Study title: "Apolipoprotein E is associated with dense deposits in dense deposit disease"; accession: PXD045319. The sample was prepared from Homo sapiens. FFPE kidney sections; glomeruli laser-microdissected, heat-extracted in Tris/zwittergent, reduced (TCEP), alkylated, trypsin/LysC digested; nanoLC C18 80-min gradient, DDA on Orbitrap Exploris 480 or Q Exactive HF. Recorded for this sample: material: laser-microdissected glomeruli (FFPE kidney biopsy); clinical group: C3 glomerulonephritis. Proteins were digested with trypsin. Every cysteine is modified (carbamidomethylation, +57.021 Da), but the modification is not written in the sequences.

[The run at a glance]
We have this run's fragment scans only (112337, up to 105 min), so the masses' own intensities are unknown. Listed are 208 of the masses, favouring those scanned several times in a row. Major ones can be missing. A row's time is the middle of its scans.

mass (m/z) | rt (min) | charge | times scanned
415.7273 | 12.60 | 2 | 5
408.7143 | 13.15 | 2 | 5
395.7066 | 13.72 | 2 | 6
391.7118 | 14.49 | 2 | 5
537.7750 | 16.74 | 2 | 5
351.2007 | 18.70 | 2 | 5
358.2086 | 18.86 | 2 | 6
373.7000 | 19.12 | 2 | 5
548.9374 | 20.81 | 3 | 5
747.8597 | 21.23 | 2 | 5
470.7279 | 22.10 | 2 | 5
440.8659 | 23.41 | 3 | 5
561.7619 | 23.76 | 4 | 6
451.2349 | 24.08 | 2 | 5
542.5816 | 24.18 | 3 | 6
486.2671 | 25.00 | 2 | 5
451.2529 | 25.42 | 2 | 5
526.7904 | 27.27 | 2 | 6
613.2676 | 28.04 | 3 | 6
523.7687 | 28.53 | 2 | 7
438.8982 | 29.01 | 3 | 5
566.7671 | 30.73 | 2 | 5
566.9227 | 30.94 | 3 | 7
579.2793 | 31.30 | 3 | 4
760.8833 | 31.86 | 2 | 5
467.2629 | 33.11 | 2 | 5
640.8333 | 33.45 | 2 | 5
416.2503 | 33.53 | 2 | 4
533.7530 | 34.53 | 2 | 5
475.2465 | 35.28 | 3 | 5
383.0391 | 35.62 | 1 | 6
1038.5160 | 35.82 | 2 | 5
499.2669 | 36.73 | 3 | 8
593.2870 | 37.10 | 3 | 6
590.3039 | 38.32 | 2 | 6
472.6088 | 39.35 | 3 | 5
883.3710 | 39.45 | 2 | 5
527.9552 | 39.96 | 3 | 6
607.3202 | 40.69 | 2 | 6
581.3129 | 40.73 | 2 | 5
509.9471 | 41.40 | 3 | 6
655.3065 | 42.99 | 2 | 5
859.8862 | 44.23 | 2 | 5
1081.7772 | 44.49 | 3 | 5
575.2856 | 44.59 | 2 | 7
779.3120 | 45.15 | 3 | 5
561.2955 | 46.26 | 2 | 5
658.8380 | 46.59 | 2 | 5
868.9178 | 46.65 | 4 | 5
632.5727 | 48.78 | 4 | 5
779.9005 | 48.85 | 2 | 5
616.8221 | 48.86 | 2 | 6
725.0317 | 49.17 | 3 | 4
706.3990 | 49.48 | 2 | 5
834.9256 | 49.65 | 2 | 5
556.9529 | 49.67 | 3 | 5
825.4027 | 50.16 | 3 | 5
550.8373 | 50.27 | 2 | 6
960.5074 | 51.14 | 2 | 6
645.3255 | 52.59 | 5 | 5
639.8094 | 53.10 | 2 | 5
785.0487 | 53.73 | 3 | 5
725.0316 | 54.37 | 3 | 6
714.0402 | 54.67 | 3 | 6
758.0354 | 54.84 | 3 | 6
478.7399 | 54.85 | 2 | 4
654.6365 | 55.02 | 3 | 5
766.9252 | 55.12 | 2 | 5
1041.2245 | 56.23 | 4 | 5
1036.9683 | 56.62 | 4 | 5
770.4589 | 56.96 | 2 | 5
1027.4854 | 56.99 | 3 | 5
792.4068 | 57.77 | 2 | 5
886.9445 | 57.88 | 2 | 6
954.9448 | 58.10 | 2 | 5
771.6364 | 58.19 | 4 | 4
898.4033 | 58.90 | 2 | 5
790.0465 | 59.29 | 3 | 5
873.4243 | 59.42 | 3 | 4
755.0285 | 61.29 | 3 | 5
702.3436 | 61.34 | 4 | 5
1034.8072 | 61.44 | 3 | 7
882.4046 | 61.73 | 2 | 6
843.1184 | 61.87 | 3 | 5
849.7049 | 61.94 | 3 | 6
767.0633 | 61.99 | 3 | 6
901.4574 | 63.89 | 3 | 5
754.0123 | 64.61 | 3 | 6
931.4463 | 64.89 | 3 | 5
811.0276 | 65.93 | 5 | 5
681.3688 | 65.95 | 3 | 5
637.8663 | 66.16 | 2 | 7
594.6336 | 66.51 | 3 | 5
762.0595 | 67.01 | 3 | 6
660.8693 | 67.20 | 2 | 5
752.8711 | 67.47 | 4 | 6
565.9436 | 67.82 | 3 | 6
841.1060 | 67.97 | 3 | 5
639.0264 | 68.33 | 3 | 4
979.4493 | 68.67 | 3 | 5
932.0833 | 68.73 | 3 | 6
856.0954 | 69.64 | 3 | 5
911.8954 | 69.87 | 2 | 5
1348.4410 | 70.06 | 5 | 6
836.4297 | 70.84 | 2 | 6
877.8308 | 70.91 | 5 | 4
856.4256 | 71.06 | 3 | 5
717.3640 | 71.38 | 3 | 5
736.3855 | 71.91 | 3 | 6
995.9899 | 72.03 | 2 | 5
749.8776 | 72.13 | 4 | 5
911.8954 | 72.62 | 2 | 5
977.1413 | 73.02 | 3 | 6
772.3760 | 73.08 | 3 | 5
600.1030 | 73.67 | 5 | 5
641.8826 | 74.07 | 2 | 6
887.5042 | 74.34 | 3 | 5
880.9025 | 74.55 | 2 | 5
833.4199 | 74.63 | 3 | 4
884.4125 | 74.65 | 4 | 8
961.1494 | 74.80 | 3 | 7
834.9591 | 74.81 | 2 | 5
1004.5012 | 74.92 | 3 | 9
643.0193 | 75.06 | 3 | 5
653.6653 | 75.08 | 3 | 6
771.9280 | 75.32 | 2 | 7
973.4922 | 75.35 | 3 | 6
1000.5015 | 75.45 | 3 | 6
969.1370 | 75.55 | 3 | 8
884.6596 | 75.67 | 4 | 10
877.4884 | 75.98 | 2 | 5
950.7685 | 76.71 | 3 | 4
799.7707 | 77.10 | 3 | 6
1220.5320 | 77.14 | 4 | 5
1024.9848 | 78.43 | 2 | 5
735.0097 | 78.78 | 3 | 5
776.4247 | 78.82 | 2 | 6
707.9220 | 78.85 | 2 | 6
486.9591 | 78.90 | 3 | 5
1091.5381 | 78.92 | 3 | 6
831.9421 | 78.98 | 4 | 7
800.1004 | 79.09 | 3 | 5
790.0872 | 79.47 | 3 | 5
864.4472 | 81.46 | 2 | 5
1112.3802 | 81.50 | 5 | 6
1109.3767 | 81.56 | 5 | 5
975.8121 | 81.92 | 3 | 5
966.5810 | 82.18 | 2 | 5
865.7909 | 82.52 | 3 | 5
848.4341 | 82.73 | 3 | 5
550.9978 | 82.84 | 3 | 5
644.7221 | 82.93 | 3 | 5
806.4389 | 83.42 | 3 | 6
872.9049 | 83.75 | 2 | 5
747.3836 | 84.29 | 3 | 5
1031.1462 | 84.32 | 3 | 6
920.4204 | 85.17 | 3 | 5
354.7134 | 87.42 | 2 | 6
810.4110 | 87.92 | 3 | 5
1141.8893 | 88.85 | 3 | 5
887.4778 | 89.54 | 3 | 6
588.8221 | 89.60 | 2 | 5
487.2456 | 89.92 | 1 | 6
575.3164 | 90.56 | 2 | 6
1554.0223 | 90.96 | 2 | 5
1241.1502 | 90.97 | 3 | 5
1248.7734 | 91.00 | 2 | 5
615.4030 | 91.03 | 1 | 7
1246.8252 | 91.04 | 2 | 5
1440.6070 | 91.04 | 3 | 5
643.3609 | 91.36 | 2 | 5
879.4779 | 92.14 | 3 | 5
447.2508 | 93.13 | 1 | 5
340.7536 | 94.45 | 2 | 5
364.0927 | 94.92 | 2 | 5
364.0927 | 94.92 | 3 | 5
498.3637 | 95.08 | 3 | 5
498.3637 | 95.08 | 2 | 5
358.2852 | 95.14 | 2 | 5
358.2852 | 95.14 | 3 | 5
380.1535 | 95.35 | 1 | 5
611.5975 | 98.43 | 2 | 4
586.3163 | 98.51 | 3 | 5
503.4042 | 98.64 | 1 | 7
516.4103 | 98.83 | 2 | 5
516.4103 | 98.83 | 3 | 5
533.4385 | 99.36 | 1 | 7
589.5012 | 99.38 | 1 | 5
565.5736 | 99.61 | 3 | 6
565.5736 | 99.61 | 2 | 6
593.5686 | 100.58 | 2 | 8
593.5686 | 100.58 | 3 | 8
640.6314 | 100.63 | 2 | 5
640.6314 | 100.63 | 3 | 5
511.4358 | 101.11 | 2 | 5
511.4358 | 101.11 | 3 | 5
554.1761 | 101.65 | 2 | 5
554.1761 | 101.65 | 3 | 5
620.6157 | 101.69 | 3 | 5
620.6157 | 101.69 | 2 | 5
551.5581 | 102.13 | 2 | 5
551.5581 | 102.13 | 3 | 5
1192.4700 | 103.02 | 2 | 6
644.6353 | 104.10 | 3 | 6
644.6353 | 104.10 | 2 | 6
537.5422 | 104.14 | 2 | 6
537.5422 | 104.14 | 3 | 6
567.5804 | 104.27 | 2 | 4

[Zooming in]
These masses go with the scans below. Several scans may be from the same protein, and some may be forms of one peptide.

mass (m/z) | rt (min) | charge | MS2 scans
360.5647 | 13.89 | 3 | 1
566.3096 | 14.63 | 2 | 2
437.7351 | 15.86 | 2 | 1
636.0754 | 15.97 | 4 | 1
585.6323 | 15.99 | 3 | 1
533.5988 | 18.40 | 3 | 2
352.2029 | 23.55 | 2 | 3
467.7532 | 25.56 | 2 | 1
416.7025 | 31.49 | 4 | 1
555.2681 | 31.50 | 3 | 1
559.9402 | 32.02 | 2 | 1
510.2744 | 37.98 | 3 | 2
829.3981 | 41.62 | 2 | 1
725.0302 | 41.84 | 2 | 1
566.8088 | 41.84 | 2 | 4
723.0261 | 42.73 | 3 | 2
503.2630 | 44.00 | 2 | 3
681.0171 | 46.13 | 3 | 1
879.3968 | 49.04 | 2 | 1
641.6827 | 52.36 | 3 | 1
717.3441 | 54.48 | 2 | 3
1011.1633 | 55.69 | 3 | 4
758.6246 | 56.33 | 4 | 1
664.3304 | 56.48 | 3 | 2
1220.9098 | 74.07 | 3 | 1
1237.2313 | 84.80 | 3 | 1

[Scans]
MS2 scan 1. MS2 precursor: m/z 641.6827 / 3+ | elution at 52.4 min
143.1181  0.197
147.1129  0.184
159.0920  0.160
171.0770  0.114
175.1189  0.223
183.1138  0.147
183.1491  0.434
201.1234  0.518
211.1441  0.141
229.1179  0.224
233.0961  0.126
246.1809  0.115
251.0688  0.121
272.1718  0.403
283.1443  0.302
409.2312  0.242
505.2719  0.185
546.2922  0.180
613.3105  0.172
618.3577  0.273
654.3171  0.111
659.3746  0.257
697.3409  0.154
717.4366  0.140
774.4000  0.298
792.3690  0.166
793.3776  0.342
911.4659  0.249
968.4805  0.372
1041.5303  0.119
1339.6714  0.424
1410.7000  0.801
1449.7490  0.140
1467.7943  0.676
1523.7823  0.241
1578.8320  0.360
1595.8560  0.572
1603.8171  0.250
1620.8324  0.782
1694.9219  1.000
Assignment: EVVQNFAK(me)EFVISDRK
Confidence in the match: 75%
Runners-up: EVVQNFAKE(me)FVISDRK (prob. 10%)
The peaks do not settle the modification site.
Peaks accounted for (first sequence):
y1 147.1129
y4 505.2719
y5 618.3577
y12 1467.7943
y13 1595.8560
y14 1694.9219
b2 229.1179
b14 1620.8324
y13-NH3 1578.8320
b9-H2O 1041.5303
a2 201.1234

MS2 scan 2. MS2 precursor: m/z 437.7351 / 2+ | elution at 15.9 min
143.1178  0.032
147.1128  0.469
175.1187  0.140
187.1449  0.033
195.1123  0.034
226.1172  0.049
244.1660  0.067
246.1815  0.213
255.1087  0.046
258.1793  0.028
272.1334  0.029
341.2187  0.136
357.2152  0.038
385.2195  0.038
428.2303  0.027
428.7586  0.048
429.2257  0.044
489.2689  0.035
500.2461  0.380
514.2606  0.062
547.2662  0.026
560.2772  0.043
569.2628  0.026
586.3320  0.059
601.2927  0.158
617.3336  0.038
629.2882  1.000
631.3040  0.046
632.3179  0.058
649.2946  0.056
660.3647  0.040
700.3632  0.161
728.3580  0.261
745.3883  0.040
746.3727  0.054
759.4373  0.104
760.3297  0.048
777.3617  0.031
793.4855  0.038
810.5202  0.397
Assignment: DRLDEVK
Confidence in the match: 99%
Runners-up: none in contention
Peaks accounted for:
y1 147.1128
y2 246.1815
y6 759.4373
b2 272.1334
b3 385.2195
b4 500.2461
b5 629.2882
b6 728.3580
y3-H2O 357.2152
b2-NH3 255.1087
a5 601.2927
a6 700.3632
precursor-NH3++ 429.2257
internal RLDE 514.2606

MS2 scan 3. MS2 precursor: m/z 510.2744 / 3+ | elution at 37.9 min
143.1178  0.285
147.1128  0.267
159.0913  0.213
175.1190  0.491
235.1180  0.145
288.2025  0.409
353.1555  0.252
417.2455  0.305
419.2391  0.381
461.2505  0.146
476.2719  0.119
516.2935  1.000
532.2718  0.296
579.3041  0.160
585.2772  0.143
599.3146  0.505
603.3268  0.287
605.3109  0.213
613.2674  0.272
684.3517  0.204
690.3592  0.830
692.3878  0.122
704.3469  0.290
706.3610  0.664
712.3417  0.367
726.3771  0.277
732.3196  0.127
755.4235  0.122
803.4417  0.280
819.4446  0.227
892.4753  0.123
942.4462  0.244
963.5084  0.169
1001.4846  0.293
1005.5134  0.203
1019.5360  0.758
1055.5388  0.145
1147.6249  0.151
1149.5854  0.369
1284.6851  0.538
Assignment: FPHK(me)AMISSPPFR
Confidence in the match: 80%
Runners-up: none in contention
Peaks accounted for:
y1 175.1190
y3 419.2391
y4 516.2935
y5 603.3268
y6 690.3592
y7 803.4417
y9 1005.5134
y10 1147.6249
y11 1284.6851
y12+++ 461.2505
b6 726.3771
internal PHK(me)AM 579.3041
internal PHK(me)AMI 692.3878

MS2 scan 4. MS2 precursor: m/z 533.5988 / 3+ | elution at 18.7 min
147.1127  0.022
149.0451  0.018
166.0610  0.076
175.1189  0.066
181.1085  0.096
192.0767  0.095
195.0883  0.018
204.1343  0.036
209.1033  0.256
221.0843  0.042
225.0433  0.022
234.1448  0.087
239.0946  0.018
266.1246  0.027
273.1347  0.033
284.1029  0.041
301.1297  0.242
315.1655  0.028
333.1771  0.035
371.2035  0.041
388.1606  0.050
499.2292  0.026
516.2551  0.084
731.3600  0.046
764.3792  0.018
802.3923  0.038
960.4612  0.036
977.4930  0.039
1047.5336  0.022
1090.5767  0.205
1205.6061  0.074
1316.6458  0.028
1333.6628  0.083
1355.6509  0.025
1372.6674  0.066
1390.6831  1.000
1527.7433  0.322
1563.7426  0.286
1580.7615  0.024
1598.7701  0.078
Assignment: AHGQDLGTAGSCLRR
Confidence in the match: 99%
Runners-up: none in contention
Peaks accounted for:
y1 175.1189
y9 977.4930
y10 1090.5767
y11 1205.6061
y12 1333.6628
y13 1390.6831
y14 1527.7433
y14++ 764.3792
b2 209.1033
b3 266.1246
y6-NH3 731.3600
y7-NH3 802.3923
y9-NH3 960.4612
y12-NH3 1316.6458
y13-H2O 1372.6674
a2 181.1085
precursor 1598.7701
internal HG 195.0883

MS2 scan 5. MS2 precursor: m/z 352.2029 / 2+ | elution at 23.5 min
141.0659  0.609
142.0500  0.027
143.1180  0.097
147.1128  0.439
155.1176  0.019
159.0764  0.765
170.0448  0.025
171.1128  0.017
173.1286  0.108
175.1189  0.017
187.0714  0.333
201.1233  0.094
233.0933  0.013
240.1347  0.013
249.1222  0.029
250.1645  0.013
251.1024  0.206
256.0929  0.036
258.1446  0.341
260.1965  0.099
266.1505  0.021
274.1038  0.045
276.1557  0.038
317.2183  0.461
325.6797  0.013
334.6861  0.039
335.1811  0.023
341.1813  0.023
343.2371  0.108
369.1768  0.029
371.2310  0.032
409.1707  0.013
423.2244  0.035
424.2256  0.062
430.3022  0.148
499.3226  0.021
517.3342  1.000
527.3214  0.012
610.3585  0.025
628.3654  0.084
Assignment: GESLGIK
Confidence in the match: 99%
Runners-up: none in contention
Peaks accounted for:
y1 147.1128
y2 260.1965
y3 317.2183
y4 430.3022
y5 517.3342
b2 187.0714
b3 274.1038
y5-H2O 499.3226
y5-H2O++ 250.1645
y6-H2O 628.3654
b3-H2O 256.0929
b4-H2O 369.1768
a2 159.0764
internal LG-CO 143.1180
internal LG 171.1128
internal SL-CO 173.1286
internal SL 201.1233
internal SLG-H2O 240.1347
internal SLG 258.1446
internal SLGI 371.2310

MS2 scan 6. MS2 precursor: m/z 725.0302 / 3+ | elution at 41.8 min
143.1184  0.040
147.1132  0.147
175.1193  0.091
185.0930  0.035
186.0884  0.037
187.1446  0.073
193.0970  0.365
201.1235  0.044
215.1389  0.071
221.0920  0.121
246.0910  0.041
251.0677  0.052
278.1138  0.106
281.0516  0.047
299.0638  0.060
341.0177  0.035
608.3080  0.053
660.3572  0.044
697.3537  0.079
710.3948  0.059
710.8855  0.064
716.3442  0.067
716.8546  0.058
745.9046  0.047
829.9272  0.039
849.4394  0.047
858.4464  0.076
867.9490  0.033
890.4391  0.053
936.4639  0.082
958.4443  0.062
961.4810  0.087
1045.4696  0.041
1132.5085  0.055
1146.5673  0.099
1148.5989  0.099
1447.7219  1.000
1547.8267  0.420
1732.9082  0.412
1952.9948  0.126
Assignment: no reliable match

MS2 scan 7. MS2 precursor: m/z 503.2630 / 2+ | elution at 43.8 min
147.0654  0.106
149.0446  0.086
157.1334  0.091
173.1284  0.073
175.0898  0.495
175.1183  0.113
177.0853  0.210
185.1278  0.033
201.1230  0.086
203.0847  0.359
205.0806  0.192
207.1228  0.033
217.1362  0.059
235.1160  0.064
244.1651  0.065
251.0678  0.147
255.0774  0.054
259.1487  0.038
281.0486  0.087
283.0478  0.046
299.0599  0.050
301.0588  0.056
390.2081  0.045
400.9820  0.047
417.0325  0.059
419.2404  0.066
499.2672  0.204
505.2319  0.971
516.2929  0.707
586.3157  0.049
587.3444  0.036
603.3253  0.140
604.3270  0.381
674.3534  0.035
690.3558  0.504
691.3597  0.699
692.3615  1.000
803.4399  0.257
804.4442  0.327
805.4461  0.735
Assignment: AMISSPPFR
Confidence in the match: 99%
Runners-up: none in contention
Peaks accounted for:
y1 175.1183
y3 419.2404
y4 516.2929
y5 603.3253
y6 690.3558
y7 803.4399
b2 203.0847
y4-NH3 499.2672
a2 175.0898

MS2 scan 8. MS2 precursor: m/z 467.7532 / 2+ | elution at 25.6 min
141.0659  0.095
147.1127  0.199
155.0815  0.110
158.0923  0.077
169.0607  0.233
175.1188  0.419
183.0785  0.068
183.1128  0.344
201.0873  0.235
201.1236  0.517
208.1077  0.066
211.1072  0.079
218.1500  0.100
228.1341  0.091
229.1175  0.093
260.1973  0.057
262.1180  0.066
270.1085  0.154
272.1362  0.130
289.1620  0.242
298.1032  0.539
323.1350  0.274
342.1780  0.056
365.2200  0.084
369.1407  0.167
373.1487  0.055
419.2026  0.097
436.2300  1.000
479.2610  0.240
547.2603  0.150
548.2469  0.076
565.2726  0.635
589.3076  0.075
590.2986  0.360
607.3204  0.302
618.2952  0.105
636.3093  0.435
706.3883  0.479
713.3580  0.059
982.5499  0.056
Assignment: EVVQNFAK
Confidence in the match: 99%
Runners-up: none in contention
Peaks accounted for:
y1 147.1127
y2 218.1500
y3 365.2200
y4 479.2610
y5 607.3204
y6 706.3883
b2 229.1175
y5-NH3 590.2986
b2-H2O 211.1072
a2 201.1236
internal VQN 342.1780

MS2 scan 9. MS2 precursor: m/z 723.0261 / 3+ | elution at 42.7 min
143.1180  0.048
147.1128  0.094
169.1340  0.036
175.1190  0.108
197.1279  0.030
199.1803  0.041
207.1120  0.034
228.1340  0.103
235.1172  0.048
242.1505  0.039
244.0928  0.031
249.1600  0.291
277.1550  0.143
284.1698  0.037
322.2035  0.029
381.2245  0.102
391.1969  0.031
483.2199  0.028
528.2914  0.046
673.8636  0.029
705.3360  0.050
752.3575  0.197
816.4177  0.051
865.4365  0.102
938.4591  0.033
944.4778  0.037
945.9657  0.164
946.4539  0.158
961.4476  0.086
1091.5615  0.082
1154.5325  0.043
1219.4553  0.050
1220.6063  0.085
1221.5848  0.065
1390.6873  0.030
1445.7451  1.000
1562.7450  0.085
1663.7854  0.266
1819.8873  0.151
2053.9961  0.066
Assignment: LYAK(fo)TGDAVEFQCKFPHK
Confidence in the match: 90%
Runners-up: none in contention
Peaks accounted for:
y1 147.1128
y2 284.1698
y3 381.2245
y4 528.2914
y6 816.4177
y7 944.4778
y8 1091.5615
y9 1220.6063
y11 1390.6873
y13 1562.7450
y14 1663.7854
y15 1819.8873
y16++ 945.9657
y17 2053.9961
b2 277.1550
a2 249.1600
internal AK(fo) 228.1340
internal PH 235.1172
internal GDA 244.0928
internal YAK(fo) 391.1969

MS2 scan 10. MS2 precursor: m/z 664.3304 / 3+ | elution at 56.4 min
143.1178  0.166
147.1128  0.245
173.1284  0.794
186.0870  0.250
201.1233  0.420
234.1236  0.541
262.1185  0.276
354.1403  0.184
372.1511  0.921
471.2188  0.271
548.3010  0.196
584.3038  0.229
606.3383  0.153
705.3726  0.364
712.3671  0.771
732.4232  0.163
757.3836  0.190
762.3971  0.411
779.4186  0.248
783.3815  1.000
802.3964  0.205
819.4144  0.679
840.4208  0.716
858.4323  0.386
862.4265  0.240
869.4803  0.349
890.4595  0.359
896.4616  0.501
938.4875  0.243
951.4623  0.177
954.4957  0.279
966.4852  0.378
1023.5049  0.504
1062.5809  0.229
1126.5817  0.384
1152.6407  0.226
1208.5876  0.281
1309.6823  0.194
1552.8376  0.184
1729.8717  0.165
Assignment: NFGPK(me)GFGFGQGAGALVHSE
Confidence in the match: 80%
Runners-up: none in contention
Peaks accounted for:
y3 372.1511
y4 471.2188
y5 584.3038
y7 712.3671
y9 840.4208
y18 1729.8717
b2 262.1185
b7 762.3971
b8 819.4144
b9 966.4852
b10 1023.5049
b12 1208.5876
y3-H2O 354.1403
y10-NH3 951.4623
b8-NH3 802.3964
a2 234.1236
a9 938.4875
internal GQ 186.0870

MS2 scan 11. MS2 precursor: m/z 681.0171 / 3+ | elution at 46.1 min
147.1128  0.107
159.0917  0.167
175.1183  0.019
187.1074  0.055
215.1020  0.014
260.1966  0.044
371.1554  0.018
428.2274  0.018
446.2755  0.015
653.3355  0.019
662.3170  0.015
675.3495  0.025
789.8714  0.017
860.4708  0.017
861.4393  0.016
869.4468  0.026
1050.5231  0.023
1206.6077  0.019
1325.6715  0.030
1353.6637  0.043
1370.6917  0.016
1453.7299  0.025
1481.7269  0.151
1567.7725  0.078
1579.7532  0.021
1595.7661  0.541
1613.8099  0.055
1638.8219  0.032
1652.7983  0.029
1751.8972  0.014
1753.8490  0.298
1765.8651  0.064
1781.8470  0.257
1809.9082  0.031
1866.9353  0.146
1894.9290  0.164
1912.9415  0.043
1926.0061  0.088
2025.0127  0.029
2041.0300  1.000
Assignment: DVGRPQPGRENFQNWLK
Confidence in the match: 99%
Runners-up: none in contention
Peaks accounted for:
y1 147.1128
y2 260.1966
y3 446.2755
y13 1613.8099
y16 1926.0061
b2 215.1020
b4 428.2274
b6 653.3355
b12 1353.6637
b13 1481.7269
b14 1595.7661
b15 1781.8470
b16 1894.9290
y11-H2O 1370.6917
y14-H2O 1751.8972
y15-NH3 1809.9082
b14-NH3++ 789.8714
a2 187.1074
a12 1325.6715
a13 1453.7299
a14 1567.7725
a15 1753.8490
a16 1866.9353
precursor 2041.0300
Imm-W 159.0917

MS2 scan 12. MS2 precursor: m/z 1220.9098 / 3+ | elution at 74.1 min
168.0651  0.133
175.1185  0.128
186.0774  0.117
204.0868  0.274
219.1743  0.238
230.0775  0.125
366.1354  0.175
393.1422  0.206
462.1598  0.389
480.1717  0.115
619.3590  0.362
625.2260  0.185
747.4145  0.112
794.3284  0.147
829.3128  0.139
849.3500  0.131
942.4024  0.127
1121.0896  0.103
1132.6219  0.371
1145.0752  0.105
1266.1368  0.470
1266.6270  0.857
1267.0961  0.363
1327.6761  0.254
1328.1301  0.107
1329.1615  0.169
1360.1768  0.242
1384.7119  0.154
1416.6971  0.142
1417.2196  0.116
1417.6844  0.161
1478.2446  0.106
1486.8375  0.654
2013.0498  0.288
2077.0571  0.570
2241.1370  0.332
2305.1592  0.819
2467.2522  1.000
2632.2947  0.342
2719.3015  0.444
Assignment: NDYSYWLSTPEPMPM(ox)SM(ox)QPLKGQSIQPFISR
Confidence in the match: 70%
Runners-up: NDYSYWLSTPEPMPMSM(ox)QP(ox)LKGQSIQPFISR (prob. 10%)
The peaks do not settle the modification site.
Peaks accounted for (first sequence):
y1 175.1185
y5 619.3590
y6 747.4145
y10 1132.6219
y18 2077.0571
y20 2305.1592
y22++ 1266.1368
y23 2632.2947
y24 2719.3015
y24++ 1360.1768
y25++ 1416.6971
b2 230.0775
b3 393.1422
b4 480.1717
b6 829.3128
b7 942.4024
y18-CH4SO 2013.0498
y22-CH4SO 2467.2522
y25-CH4SO++ 1384.7119
b4-H2O 462.1598
b5-H2O 625.2260

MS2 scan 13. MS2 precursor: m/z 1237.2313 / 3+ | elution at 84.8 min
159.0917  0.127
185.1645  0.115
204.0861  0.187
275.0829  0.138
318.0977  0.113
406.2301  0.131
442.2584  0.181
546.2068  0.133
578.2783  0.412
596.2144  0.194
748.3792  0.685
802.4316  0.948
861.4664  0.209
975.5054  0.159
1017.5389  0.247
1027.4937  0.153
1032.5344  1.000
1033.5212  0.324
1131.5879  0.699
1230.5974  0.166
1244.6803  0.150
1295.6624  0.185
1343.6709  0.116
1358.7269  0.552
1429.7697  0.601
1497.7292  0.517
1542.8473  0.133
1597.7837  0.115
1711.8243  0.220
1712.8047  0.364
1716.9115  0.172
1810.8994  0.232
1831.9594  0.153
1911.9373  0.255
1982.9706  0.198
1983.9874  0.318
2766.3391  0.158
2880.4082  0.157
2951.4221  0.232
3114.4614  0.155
Assignment: GTCNYYANSYSFWLATVDVSDMFSKPQSETLK
Confidence in the match: 90%
Runners-up: none in contention
Peaks accounted for:
y7 802.4316
y11 1295.6624
y13 1497.7292
y15 1711.8243
y16 1810.8994
y17 1911.9373
y18 1982.9706
y24 2766.3391
y25 2880.4082
y26 2951.4221
y27 3114.4614
b5 596.2144
Imm-W 159.0917
y18 iso1 1983.9874

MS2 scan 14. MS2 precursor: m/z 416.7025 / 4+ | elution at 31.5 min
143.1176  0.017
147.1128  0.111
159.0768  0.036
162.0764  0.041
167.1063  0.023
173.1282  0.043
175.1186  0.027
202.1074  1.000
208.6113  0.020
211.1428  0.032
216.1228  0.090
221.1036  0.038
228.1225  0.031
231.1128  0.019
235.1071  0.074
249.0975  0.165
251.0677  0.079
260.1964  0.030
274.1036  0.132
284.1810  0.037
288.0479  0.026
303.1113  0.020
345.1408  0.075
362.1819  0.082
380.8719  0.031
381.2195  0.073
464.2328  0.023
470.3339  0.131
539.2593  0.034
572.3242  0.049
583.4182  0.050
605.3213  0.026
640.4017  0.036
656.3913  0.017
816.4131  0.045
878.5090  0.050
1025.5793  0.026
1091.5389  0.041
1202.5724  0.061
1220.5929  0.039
Against scan 9, the neutral mass is about 503.28 Da lighter. Shared peaks include scan 9's y1, y3, y6, y8 and y9.
Assignment: TGDAVEFQCKFPHK
Confidence in the match: 99%
Runners-up: none in contention
Peaks accounted for:
y1 147.1128
y3 381.2195
y5 656.3913
y6 816.4131
y8 1091.5389
y9 1220.5929
y11+++ 464.2328
b2 159.0768
b3 274.1036
b4 345.1408
y9-H2O 1202.5724

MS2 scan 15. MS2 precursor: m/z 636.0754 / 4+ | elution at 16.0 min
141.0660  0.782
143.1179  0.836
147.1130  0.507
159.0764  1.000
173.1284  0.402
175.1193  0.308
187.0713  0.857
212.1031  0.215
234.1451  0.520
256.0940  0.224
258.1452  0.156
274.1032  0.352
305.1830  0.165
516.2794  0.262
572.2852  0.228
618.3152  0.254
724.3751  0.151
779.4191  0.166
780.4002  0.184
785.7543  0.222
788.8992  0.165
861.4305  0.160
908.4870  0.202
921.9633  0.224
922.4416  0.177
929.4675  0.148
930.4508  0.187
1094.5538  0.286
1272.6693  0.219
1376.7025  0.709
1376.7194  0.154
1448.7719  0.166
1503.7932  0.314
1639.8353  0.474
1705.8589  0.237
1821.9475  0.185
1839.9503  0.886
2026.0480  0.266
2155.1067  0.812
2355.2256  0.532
Compared with scan 5, the neutral mass is about 1837.88 Da heavier. Recurring here: that scan's b2, b3 and y1. Shifted by that mass: that scan's y3 to 2155.1067 (y20 here), y5 to 2355.2256 (y22 here).
Assignment: GESLGIK(me)HEEAPGHRPTTNPNASK
Confidence in the match: 80%
Runners-up: none in contention
Peaks accounted for:
y1 147.1130
y2 234.1451
y3 305.1830
y5 516.2794
y9 929.4675
y13 1376.7025
y14++ 724.3751
y15++ 788.8992
y20 2155.1067
y22 2355.2256
y22+++ 785.7543
b2 187.0713
b3 274.1032
b10 1094.5538
b3-H2O 256.0940
a2 159.0764
internal NP 212.1031
internal SLG 258.1452

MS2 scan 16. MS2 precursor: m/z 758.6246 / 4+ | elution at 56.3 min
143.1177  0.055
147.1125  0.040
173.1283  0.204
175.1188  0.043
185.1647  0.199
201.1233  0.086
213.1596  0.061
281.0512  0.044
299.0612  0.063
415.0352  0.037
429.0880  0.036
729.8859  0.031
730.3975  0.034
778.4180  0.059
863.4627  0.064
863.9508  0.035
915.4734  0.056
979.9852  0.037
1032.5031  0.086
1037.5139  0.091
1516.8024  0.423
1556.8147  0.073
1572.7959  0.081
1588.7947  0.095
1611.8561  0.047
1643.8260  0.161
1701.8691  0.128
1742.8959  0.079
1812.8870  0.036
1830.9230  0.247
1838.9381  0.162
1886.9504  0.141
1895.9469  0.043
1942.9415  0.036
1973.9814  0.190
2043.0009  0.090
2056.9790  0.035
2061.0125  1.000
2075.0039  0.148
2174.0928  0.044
Assignment: GLDGP(ox)P(ox)GPDGLQGP(ox)P(ox)GPP(ox)GTSSVAHGFLITR
Confidence in the match: 15%
Runners-up: GLDGPP(ox)GP(ox)DGLQGP(ox)P(ox)GPP(ox)GTSSVAHGFLITR (prob. 15%); GLDGP(ox)P(ox)GP(ox)DGLQGPP(ox)GPP(ox)GTSSVAHGFLITR (prob. 5%)
The peaks do not settle the modification site.
Peaks accounted for (first sequence):
y1 175.1188
y14++ 729.8859
y15++ 778.4180
y17++ 863.4627
y18 1838.9381
y19 1895.9469
a2 143.1177

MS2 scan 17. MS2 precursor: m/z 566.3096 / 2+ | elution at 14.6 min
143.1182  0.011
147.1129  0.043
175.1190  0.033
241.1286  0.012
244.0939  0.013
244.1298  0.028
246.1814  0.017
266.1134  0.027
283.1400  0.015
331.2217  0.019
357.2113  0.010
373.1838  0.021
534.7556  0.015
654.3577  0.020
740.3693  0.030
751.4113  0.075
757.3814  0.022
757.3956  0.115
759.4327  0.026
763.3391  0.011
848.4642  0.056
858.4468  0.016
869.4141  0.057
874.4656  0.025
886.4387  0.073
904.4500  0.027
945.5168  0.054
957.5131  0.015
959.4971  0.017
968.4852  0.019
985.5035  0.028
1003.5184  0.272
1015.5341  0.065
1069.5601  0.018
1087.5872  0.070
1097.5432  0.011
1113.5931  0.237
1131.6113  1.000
Relative to scan 2, this peptide measures about 257.15 Da heavier. Recurring here: that scan's y1, y2 and y6. Moved by the same mass: scan 2's b4 to 757.3956 (b6 here), b5 to 886.4387 (b7 here), b6 to 985.5035 (b8 here).
Assignment: TRDRLDEVK
Confidence in the match: 99%
Runners-up: none in contention
Peaks accounted for:
y1 147.1129
y2 246.1814
y6 759.4327
y7 874.4656
b3 373.1838
b6 757.3956
b7 886.4387
b8 985.5035
y3-H2O 357.2113
b2-NH3 241.1286
b6-NH3 740.3693
b7-NH3 869.4141
b8-NH3 968.4852
a7 858.4468
a8 957.5131
precursor 1131.6113

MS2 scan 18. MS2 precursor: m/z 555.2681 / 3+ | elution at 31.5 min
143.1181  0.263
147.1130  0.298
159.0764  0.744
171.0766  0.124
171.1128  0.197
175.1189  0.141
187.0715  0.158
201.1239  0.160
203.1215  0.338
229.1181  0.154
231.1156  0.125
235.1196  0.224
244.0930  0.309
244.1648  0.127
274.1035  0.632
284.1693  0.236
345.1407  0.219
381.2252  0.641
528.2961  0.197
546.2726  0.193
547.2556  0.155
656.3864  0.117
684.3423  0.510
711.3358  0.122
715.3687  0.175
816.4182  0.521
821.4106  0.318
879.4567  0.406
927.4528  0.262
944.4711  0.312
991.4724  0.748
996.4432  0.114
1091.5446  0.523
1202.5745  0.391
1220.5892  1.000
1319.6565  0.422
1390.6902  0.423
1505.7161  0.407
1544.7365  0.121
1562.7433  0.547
Same neutral mass as scan 14, at another charge and at about the same time. The peaks in common include that scan's b3, b4, y1, y3, y5, y6, y8 and y9.
Assignment: TGDAVEFQCKFPHK
Confidence in the match: 99%
Runners-up: none in contention
Peaks accounted for:
y1 147.1130
y2 284.1693
y3 381.2252
y4 528.2961
y5 656.3864
y6 816.4182
y7 944.4711
y8 1091.5446
y8++ 546.2726
y9 1220.5892
y10 1319.6565
y11 1390.6902
y12 1505.7161
y13 1562.7433
b2 159.0764
b3 274.1035
b4 345.1407
y7-NH3 927.4528
y9-H2O 1202.5745
y13-H2O 1544.7365
internal AV-CO 143.1181
internal AV 171.1128
internal DA 187.0715
internal VE-CO 201.1239
internal VE 229.1181
internal PH 235.1196
internal GDA 244.0930

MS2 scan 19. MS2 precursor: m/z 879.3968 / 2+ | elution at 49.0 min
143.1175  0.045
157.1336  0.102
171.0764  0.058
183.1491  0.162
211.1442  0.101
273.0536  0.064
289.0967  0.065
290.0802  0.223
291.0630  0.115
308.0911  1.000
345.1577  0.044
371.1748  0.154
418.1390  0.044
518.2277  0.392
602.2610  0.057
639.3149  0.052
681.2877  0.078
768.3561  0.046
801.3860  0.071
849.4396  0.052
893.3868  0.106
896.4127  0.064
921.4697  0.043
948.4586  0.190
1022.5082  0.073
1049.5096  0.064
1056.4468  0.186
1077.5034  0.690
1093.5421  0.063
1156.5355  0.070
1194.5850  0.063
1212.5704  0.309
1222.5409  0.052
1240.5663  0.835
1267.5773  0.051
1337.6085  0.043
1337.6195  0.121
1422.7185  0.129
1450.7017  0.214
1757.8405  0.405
Assignment: AICQEGK(me)FEYPICE
Confidence in the match: 85%
Runners-up: none in contention
Peaks accounted for:
y2 308.0911
y4 518.2277
y5 681.2877
y9 1156.5355
b3 345.1577
b5 602.2610
b7 801.3860
b8 948.4586
b9 1077.5034
b10 1240.5663
b11 1337.6195
b12 1450.7017
y2-H2O 290.0802
y10-H2O 1267.5773
a2 157.1336
a9 1049.5096
a10 1212.5704
internal PI-CO 183.1491
internal PI 211.1442
internal CQ 289.0967
internal PIC 371.1748
internal CQE 418.1390

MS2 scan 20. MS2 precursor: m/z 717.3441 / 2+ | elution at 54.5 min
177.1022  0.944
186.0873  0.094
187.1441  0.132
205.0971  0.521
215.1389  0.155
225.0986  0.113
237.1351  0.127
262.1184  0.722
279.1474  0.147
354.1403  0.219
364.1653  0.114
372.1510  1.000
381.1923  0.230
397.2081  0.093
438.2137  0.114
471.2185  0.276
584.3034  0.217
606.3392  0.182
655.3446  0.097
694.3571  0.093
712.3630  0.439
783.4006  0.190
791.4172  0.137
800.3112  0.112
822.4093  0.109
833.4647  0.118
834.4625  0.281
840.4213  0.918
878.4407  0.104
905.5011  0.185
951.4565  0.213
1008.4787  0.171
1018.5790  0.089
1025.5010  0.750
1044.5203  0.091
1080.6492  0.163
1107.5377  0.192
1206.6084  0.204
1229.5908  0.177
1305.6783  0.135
Assignment: GFGFGQGAGALVHSE
Confidence in the match: 99%
Runners-up: none in contention
Peaks accounted for:
y3 372.1510
y4 471.2185
y5 584.3034
y6 655.3446
y7 712.3630
y8 783.4006
y9 840.4213
y11 1025.5010
y13 1229.5908
b2 205.0971
b3 262.1184
y3-H2O 354.1403
y7-H2O 694.3571
y9-H2O 822.4093
y10-NH3 951.4565
y11-NH3 1008.4787
b12-H2O 1044.5203
a2 177.1022
internal GQ 186.0873
internal HS 225.0986
internal VH 237.1351

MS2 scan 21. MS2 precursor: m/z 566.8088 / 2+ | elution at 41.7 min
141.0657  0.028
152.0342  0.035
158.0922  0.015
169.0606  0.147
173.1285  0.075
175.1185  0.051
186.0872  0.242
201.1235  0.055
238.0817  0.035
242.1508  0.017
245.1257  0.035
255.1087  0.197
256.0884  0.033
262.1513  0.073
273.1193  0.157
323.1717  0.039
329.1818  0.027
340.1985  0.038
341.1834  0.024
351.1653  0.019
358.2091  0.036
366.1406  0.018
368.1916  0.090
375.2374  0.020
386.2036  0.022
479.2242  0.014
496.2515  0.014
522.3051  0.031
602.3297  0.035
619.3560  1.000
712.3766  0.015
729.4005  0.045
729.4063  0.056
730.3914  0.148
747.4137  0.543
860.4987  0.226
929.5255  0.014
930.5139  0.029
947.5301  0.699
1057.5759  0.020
Assignment: GQSIQPFISR
Confidence in the match: 99%
Runners-up: none in contention
Peaks accounted for:
y1 175.1185
y2 262.1513
y3 375.2374
y4 522.3051
y5 619.3560
y6 747.4137
y7 860.4987
y8 947.5301
b2 186.0872
b3 273.1193
b4 386.2036
y3-NH3 358.2091
y5-NH3 602.3297
y6-H2O 729.4063
y6-NH3 730.3914
y8-H2O 929.5255
y9-H2O 1057.5759
b2-NH3 169.0606
b3-H2O 255.1087
b4-H2O 368.1916
b5-H2O 496.2515
a2 158.0922
a3 245.1257
internal SI-CO 173.1285
internal SI 201.1235
internal IQ 242.1508
internal QSI 329.1818

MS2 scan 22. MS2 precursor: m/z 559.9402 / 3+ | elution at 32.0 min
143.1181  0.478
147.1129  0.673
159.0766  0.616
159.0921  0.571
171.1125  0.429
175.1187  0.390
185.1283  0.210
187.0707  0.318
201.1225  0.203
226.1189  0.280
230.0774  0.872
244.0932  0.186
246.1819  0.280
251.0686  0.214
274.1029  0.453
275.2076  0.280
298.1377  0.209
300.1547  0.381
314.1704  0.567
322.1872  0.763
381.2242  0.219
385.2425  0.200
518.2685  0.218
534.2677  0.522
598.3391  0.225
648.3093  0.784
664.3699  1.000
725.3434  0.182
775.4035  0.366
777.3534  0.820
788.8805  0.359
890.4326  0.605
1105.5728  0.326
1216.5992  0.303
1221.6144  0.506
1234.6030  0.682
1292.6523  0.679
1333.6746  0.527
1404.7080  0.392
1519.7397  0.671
Compared with scan 18, this peptide measures about 14.02 Da heavier. Recurring here: scan 18's b2, b3, y1 and y3. Moved by the same mass: scan 18's y9 to 1234.6030, y10 to 1333.6746, y11 to 1404.7080, y12 to 1519.7397.
Assignment: TGDAVEFQCK(me)FPHK
Confidence in the match: 85%
Runners-up: none in contention
Peaks accounted for:
y1 147.1129
y3 381.2242
y9 1234.6030
y10 1333.6746
y11 1404.7080
y12 1519.7397
y13++ 788.8805
b2 159.0766
b3 274.1029
y9-H2O 1216.5992
internal GDA 244.0932
internal AVE 300.1547

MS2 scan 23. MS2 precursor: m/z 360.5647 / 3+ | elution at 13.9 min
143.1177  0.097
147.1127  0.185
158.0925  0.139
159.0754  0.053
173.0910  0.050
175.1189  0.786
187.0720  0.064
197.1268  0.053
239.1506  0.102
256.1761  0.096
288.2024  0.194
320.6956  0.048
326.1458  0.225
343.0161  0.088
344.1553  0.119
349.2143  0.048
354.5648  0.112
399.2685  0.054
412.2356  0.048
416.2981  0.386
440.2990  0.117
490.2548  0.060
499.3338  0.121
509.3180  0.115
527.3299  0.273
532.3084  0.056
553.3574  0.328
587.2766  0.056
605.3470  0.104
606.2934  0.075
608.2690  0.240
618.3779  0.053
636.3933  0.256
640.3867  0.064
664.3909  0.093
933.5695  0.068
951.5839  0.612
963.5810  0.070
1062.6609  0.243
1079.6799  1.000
Assignment: VRLASHLRK
Confidence in the match: 99%
Runners-up: none in contention
Peaks accounted for:
y1 147.1127
y3 416.2981
y4 553.3574
y5 640.3867
y5++ 320.6956
b2 256.1761
b4 440.2990
b5 527.3299
b6 664.3909
b8 933.5695
y3-NH3 399.2685
y8-NH3 963.5810
b2-NH3 239.1506
b5-H2O 509.3180
a5 499.3338
a6 636.3933
precursor-H2O+++ 354.5648
precursor 1079.6799

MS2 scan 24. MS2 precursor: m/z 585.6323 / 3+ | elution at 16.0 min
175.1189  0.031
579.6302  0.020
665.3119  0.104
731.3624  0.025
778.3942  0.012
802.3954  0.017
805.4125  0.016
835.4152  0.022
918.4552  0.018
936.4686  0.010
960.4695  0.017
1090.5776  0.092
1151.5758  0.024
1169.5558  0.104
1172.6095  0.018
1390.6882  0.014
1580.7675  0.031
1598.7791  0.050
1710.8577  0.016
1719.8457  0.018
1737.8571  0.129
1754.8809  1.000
Against scan 4, the neutral mass is about 156.10 Da heavier. Recurring here: scan 4's y1, y10 and y13.
Assignment: RAHGQDLGTAGSCLRR
Confidence in the match: 99%
Runners-up: none in contention
Peaks accounted for:
y1 175.1189
y10 1090.5776
y13 1390.6882
y15 1598.7791
b6 665.3119
b7 778.3942
b8 835.4152
b9 936.4686
b15 1580.7675
y6-NH3 731.3624
y7-NH3 802.3954
y9-NH3 960.4695
b9-H2O 918.4552
precursor-H2O+++ 579.6302
precursor 1754.8809

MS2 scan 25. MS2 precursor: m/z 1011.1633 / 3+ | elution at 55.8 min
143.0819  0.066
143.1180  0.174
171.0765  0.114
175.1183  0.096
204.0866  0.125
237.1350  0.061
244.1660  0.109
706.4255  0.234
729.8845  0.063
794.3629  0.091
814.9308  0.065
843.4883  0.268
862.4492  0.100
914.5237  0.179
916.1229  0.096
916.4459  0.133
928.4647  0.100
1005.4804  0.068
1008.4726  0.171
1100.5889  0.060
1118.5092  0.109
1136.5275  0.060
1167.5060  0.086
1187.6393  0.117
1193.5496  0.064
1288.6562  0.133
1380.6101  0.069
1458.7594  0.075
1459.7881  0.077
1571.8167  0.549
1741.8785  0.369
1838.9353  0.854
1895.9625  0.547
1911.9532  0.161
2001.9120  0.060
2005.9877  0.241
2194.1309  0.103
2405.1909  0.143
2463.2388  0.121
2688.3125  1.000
Assignment: GLDGP(ox)P(ox)GPDGLQGPP(ox)GP(ox)P(ox)GTSSVAHGFLITR
Confidence in the match: 55%
Runners-up: GLDGPP(ox)GP(ox)DGLQGPP(ox)GP(ox)P(ox)GTSSVAHGFLITR (prob. 5%)
The peaks do not settle the modification site.
Peaks accounted for (first sequence):
y1 175.1183
y6 706.4255
y7 843.4883
y8 914.5237
y11 1187.6393
y14 1458.7594
y14++ 729.8845
y15 1571.8167
y16++ 814.9308
y17 1741.8785
y18 1838.9353
y19 1895.9625
y22 2194.1309
y25 2463.2388
y26++ 1288.6562
y28+++ 916.1229
b11 1008.4726
b12 1136.5275
b13 1193.5496
y17-H2O++ 862.4492
y20-H2O 2005.9877
b12-H2O 1118.5092
a2 143.1180
precursor-NH3+++ 1005.4804
internal GP(ox)-CO 143.0819
internal GP(ox) 171.0765

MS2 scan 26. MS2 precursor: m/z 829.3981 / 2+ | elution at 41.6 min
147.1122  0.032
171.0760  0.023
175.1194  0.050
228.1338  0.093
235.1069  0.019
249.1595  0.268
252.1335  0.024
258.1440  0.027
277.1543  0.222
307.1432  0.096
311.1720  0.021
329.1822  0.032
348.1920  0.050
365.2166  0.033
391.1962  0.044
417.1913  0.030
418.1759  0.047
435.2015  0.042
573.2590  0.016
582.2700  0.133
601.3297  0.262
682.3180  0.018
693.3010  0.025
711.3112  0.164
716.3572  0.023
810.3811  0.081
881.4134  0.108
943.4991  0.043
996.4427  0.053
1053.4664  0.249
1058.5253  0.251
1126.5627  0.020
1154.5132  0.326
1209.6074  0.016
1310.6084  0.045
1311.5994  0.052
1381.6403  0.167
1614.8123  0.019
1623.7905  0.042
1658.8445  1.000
Compared with scan 9, this peptide measures about 509.27 Da lighter. The peaks in common include that scan's b2 and y1. Moved by the same mass: that scan's y6 to 307.1432 (y2 here), y7 to 435.2015 (y3 here), y11 to 881.4134 (y7 here), y13 to 1053.4664 (y9 here), y14 to 1154.5132 (y10 here).
Assignment: LYAK(fo)TGDAVEFQCK
Confidence in the match: 90%
Runners-up: none in contention
Peaks accounted for:
y1 147.1122
y2 307.1432
y3 435.2015
y4 582.2700
y5 711.3112
y6 810.3811
y7 881.4134
y8 996.4427
y9 1053.4664
y10 1154.5132
y11 1310.6084
y12 1381.6403
b2 277.1543
b3 348.1920
y3-H2O 417.1913
y3-NH3 418.1759
y5-H2O 693.3010
y12-H2O++ 682.3180
a2 249.1595
internal AK(fo) 228.1338
internal YA 235.1069
internal K(fo)T 258.1440
internal AK(fo)T-H2O 311.1720
internal AK(fo)T 329.1822
internal YAK(fo) 391.1962

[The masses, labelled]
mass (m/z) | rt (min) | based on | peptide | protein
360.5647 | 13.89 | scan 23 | VRLASHLRK | APOE
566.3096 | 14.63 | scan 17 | TRDRLDEVK | APOE
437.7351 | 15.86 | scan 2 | DRLDEVK | APOE
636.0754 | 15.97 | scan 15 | GESLGIK(me)HEEAPGHRPTTNPNASK (uncertain) | CSRP1, if the peptide is right
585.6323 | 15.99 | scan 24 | RAHGQDLGTAGSCLRR | COL4A5
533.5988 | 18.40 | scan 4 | AHGQDLGTAGSCLRR | COL4A5
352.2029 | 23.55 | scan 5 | GESLGIK | CSRP1
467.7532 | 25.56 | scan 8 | EVVQNFAK | COTL1
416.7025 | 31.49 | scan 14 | TGDAVEFQCKFPHK | CFHR5
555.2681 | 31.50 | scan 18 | TGDAVEFQCKFPHK | CFHR5
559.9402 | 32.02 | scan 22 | TGDAVEFQCK(me)FPHK | CFHR5
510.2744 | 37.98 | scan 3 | FPHK(me)AMISSPPFR (uncertain) | CFHR5, if the peptide is right
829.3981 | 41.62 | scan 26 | LYAK(fo)TGDAVEFQCK | CFHR5
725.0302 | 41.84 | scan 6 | unassigned | -
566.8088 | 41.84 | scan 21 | GQSIQPFISR | COL4A5
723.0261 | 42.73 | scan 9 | LYAK(fo)TGDAVEFQCKFPHK | CFHR5
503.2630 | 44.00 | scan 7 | AMISSPPFR | CFHR5
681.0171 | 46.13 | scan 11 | DVGRPQPGRENFQNWLK | TAGLN2
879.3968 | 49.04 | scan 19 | AICQEGK(me)FEYPICE | CFHR5
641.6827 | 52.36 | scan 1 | EVVQNFAK(me)EFVISDRK (site uncertain) | COTL1
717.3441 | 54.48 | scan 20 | GFGFGQGAGALVHSE | CSRP1
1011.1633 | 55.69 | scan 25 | GLDGP(ox)P(ox)GPDGLQGPP(ox)GP(ox)P(ox)GTSSVAHGFLITR (uncertain) | COL4A5, if the peptide is right
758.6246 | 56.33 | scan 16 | GLDGP(ox)P(ox)GPDGLQGP(ox)P(ox)GPP(ox)GTSSVAHGFLITR (only a guess) | COL4A5, if the peptide is right
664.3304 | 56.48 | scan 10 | NFGPK(me)GFGFGQGAGALVHSE (uncertain) | CSRP1, if the peptide is right
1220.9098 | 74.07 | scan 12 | NDYSYWLSTPEPMPM(ox)SM(ox)QPLKGQSIQPFISR (uncertain) | COL4A5, if the peptide is right
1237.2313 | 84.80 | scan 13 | GTCNYYANSYSFWLATVDVSDMFSKPQSETLK | COL4A5

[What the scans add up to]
- Scans 1 and 8: 2 peptides of Coactosin-like protein (COTL1, Q14019). These scans cover residues 103-118 of its 142 residues.
- Scans 2, 17 and 23: 3 peptides of Apolipoprotein E (APOE, P02649). These scans cover residues 153-161 and 243-251 of its 317 residues.
- Scans 4, 13, 21 and 24: 4 peptides of Collagen alpha-5(IV) chain (COL4A5, P29400). These scans cover residues 1497-1512, 1554-1563 and 1636-1667 of its 1685 residues. Scans 12, 16 and 25 may belong here too.
- Scans 5 and 20: 2 peptides of Cysteine and glycine-rich protein 1 (CSRP1, P21291). These scans cover residues 85-91 and 179-193 of its 193 residues. Scans 10 and 15 may belong here too.
- Scans 7, 9, 14, 18, 19, 22 and 26: 5 peptides of Complement factor H-related protein 5 (CFHR5, Q9BXR6). These scans cover residues 529-569 of its 569 residues. Scan 3 may belong here too.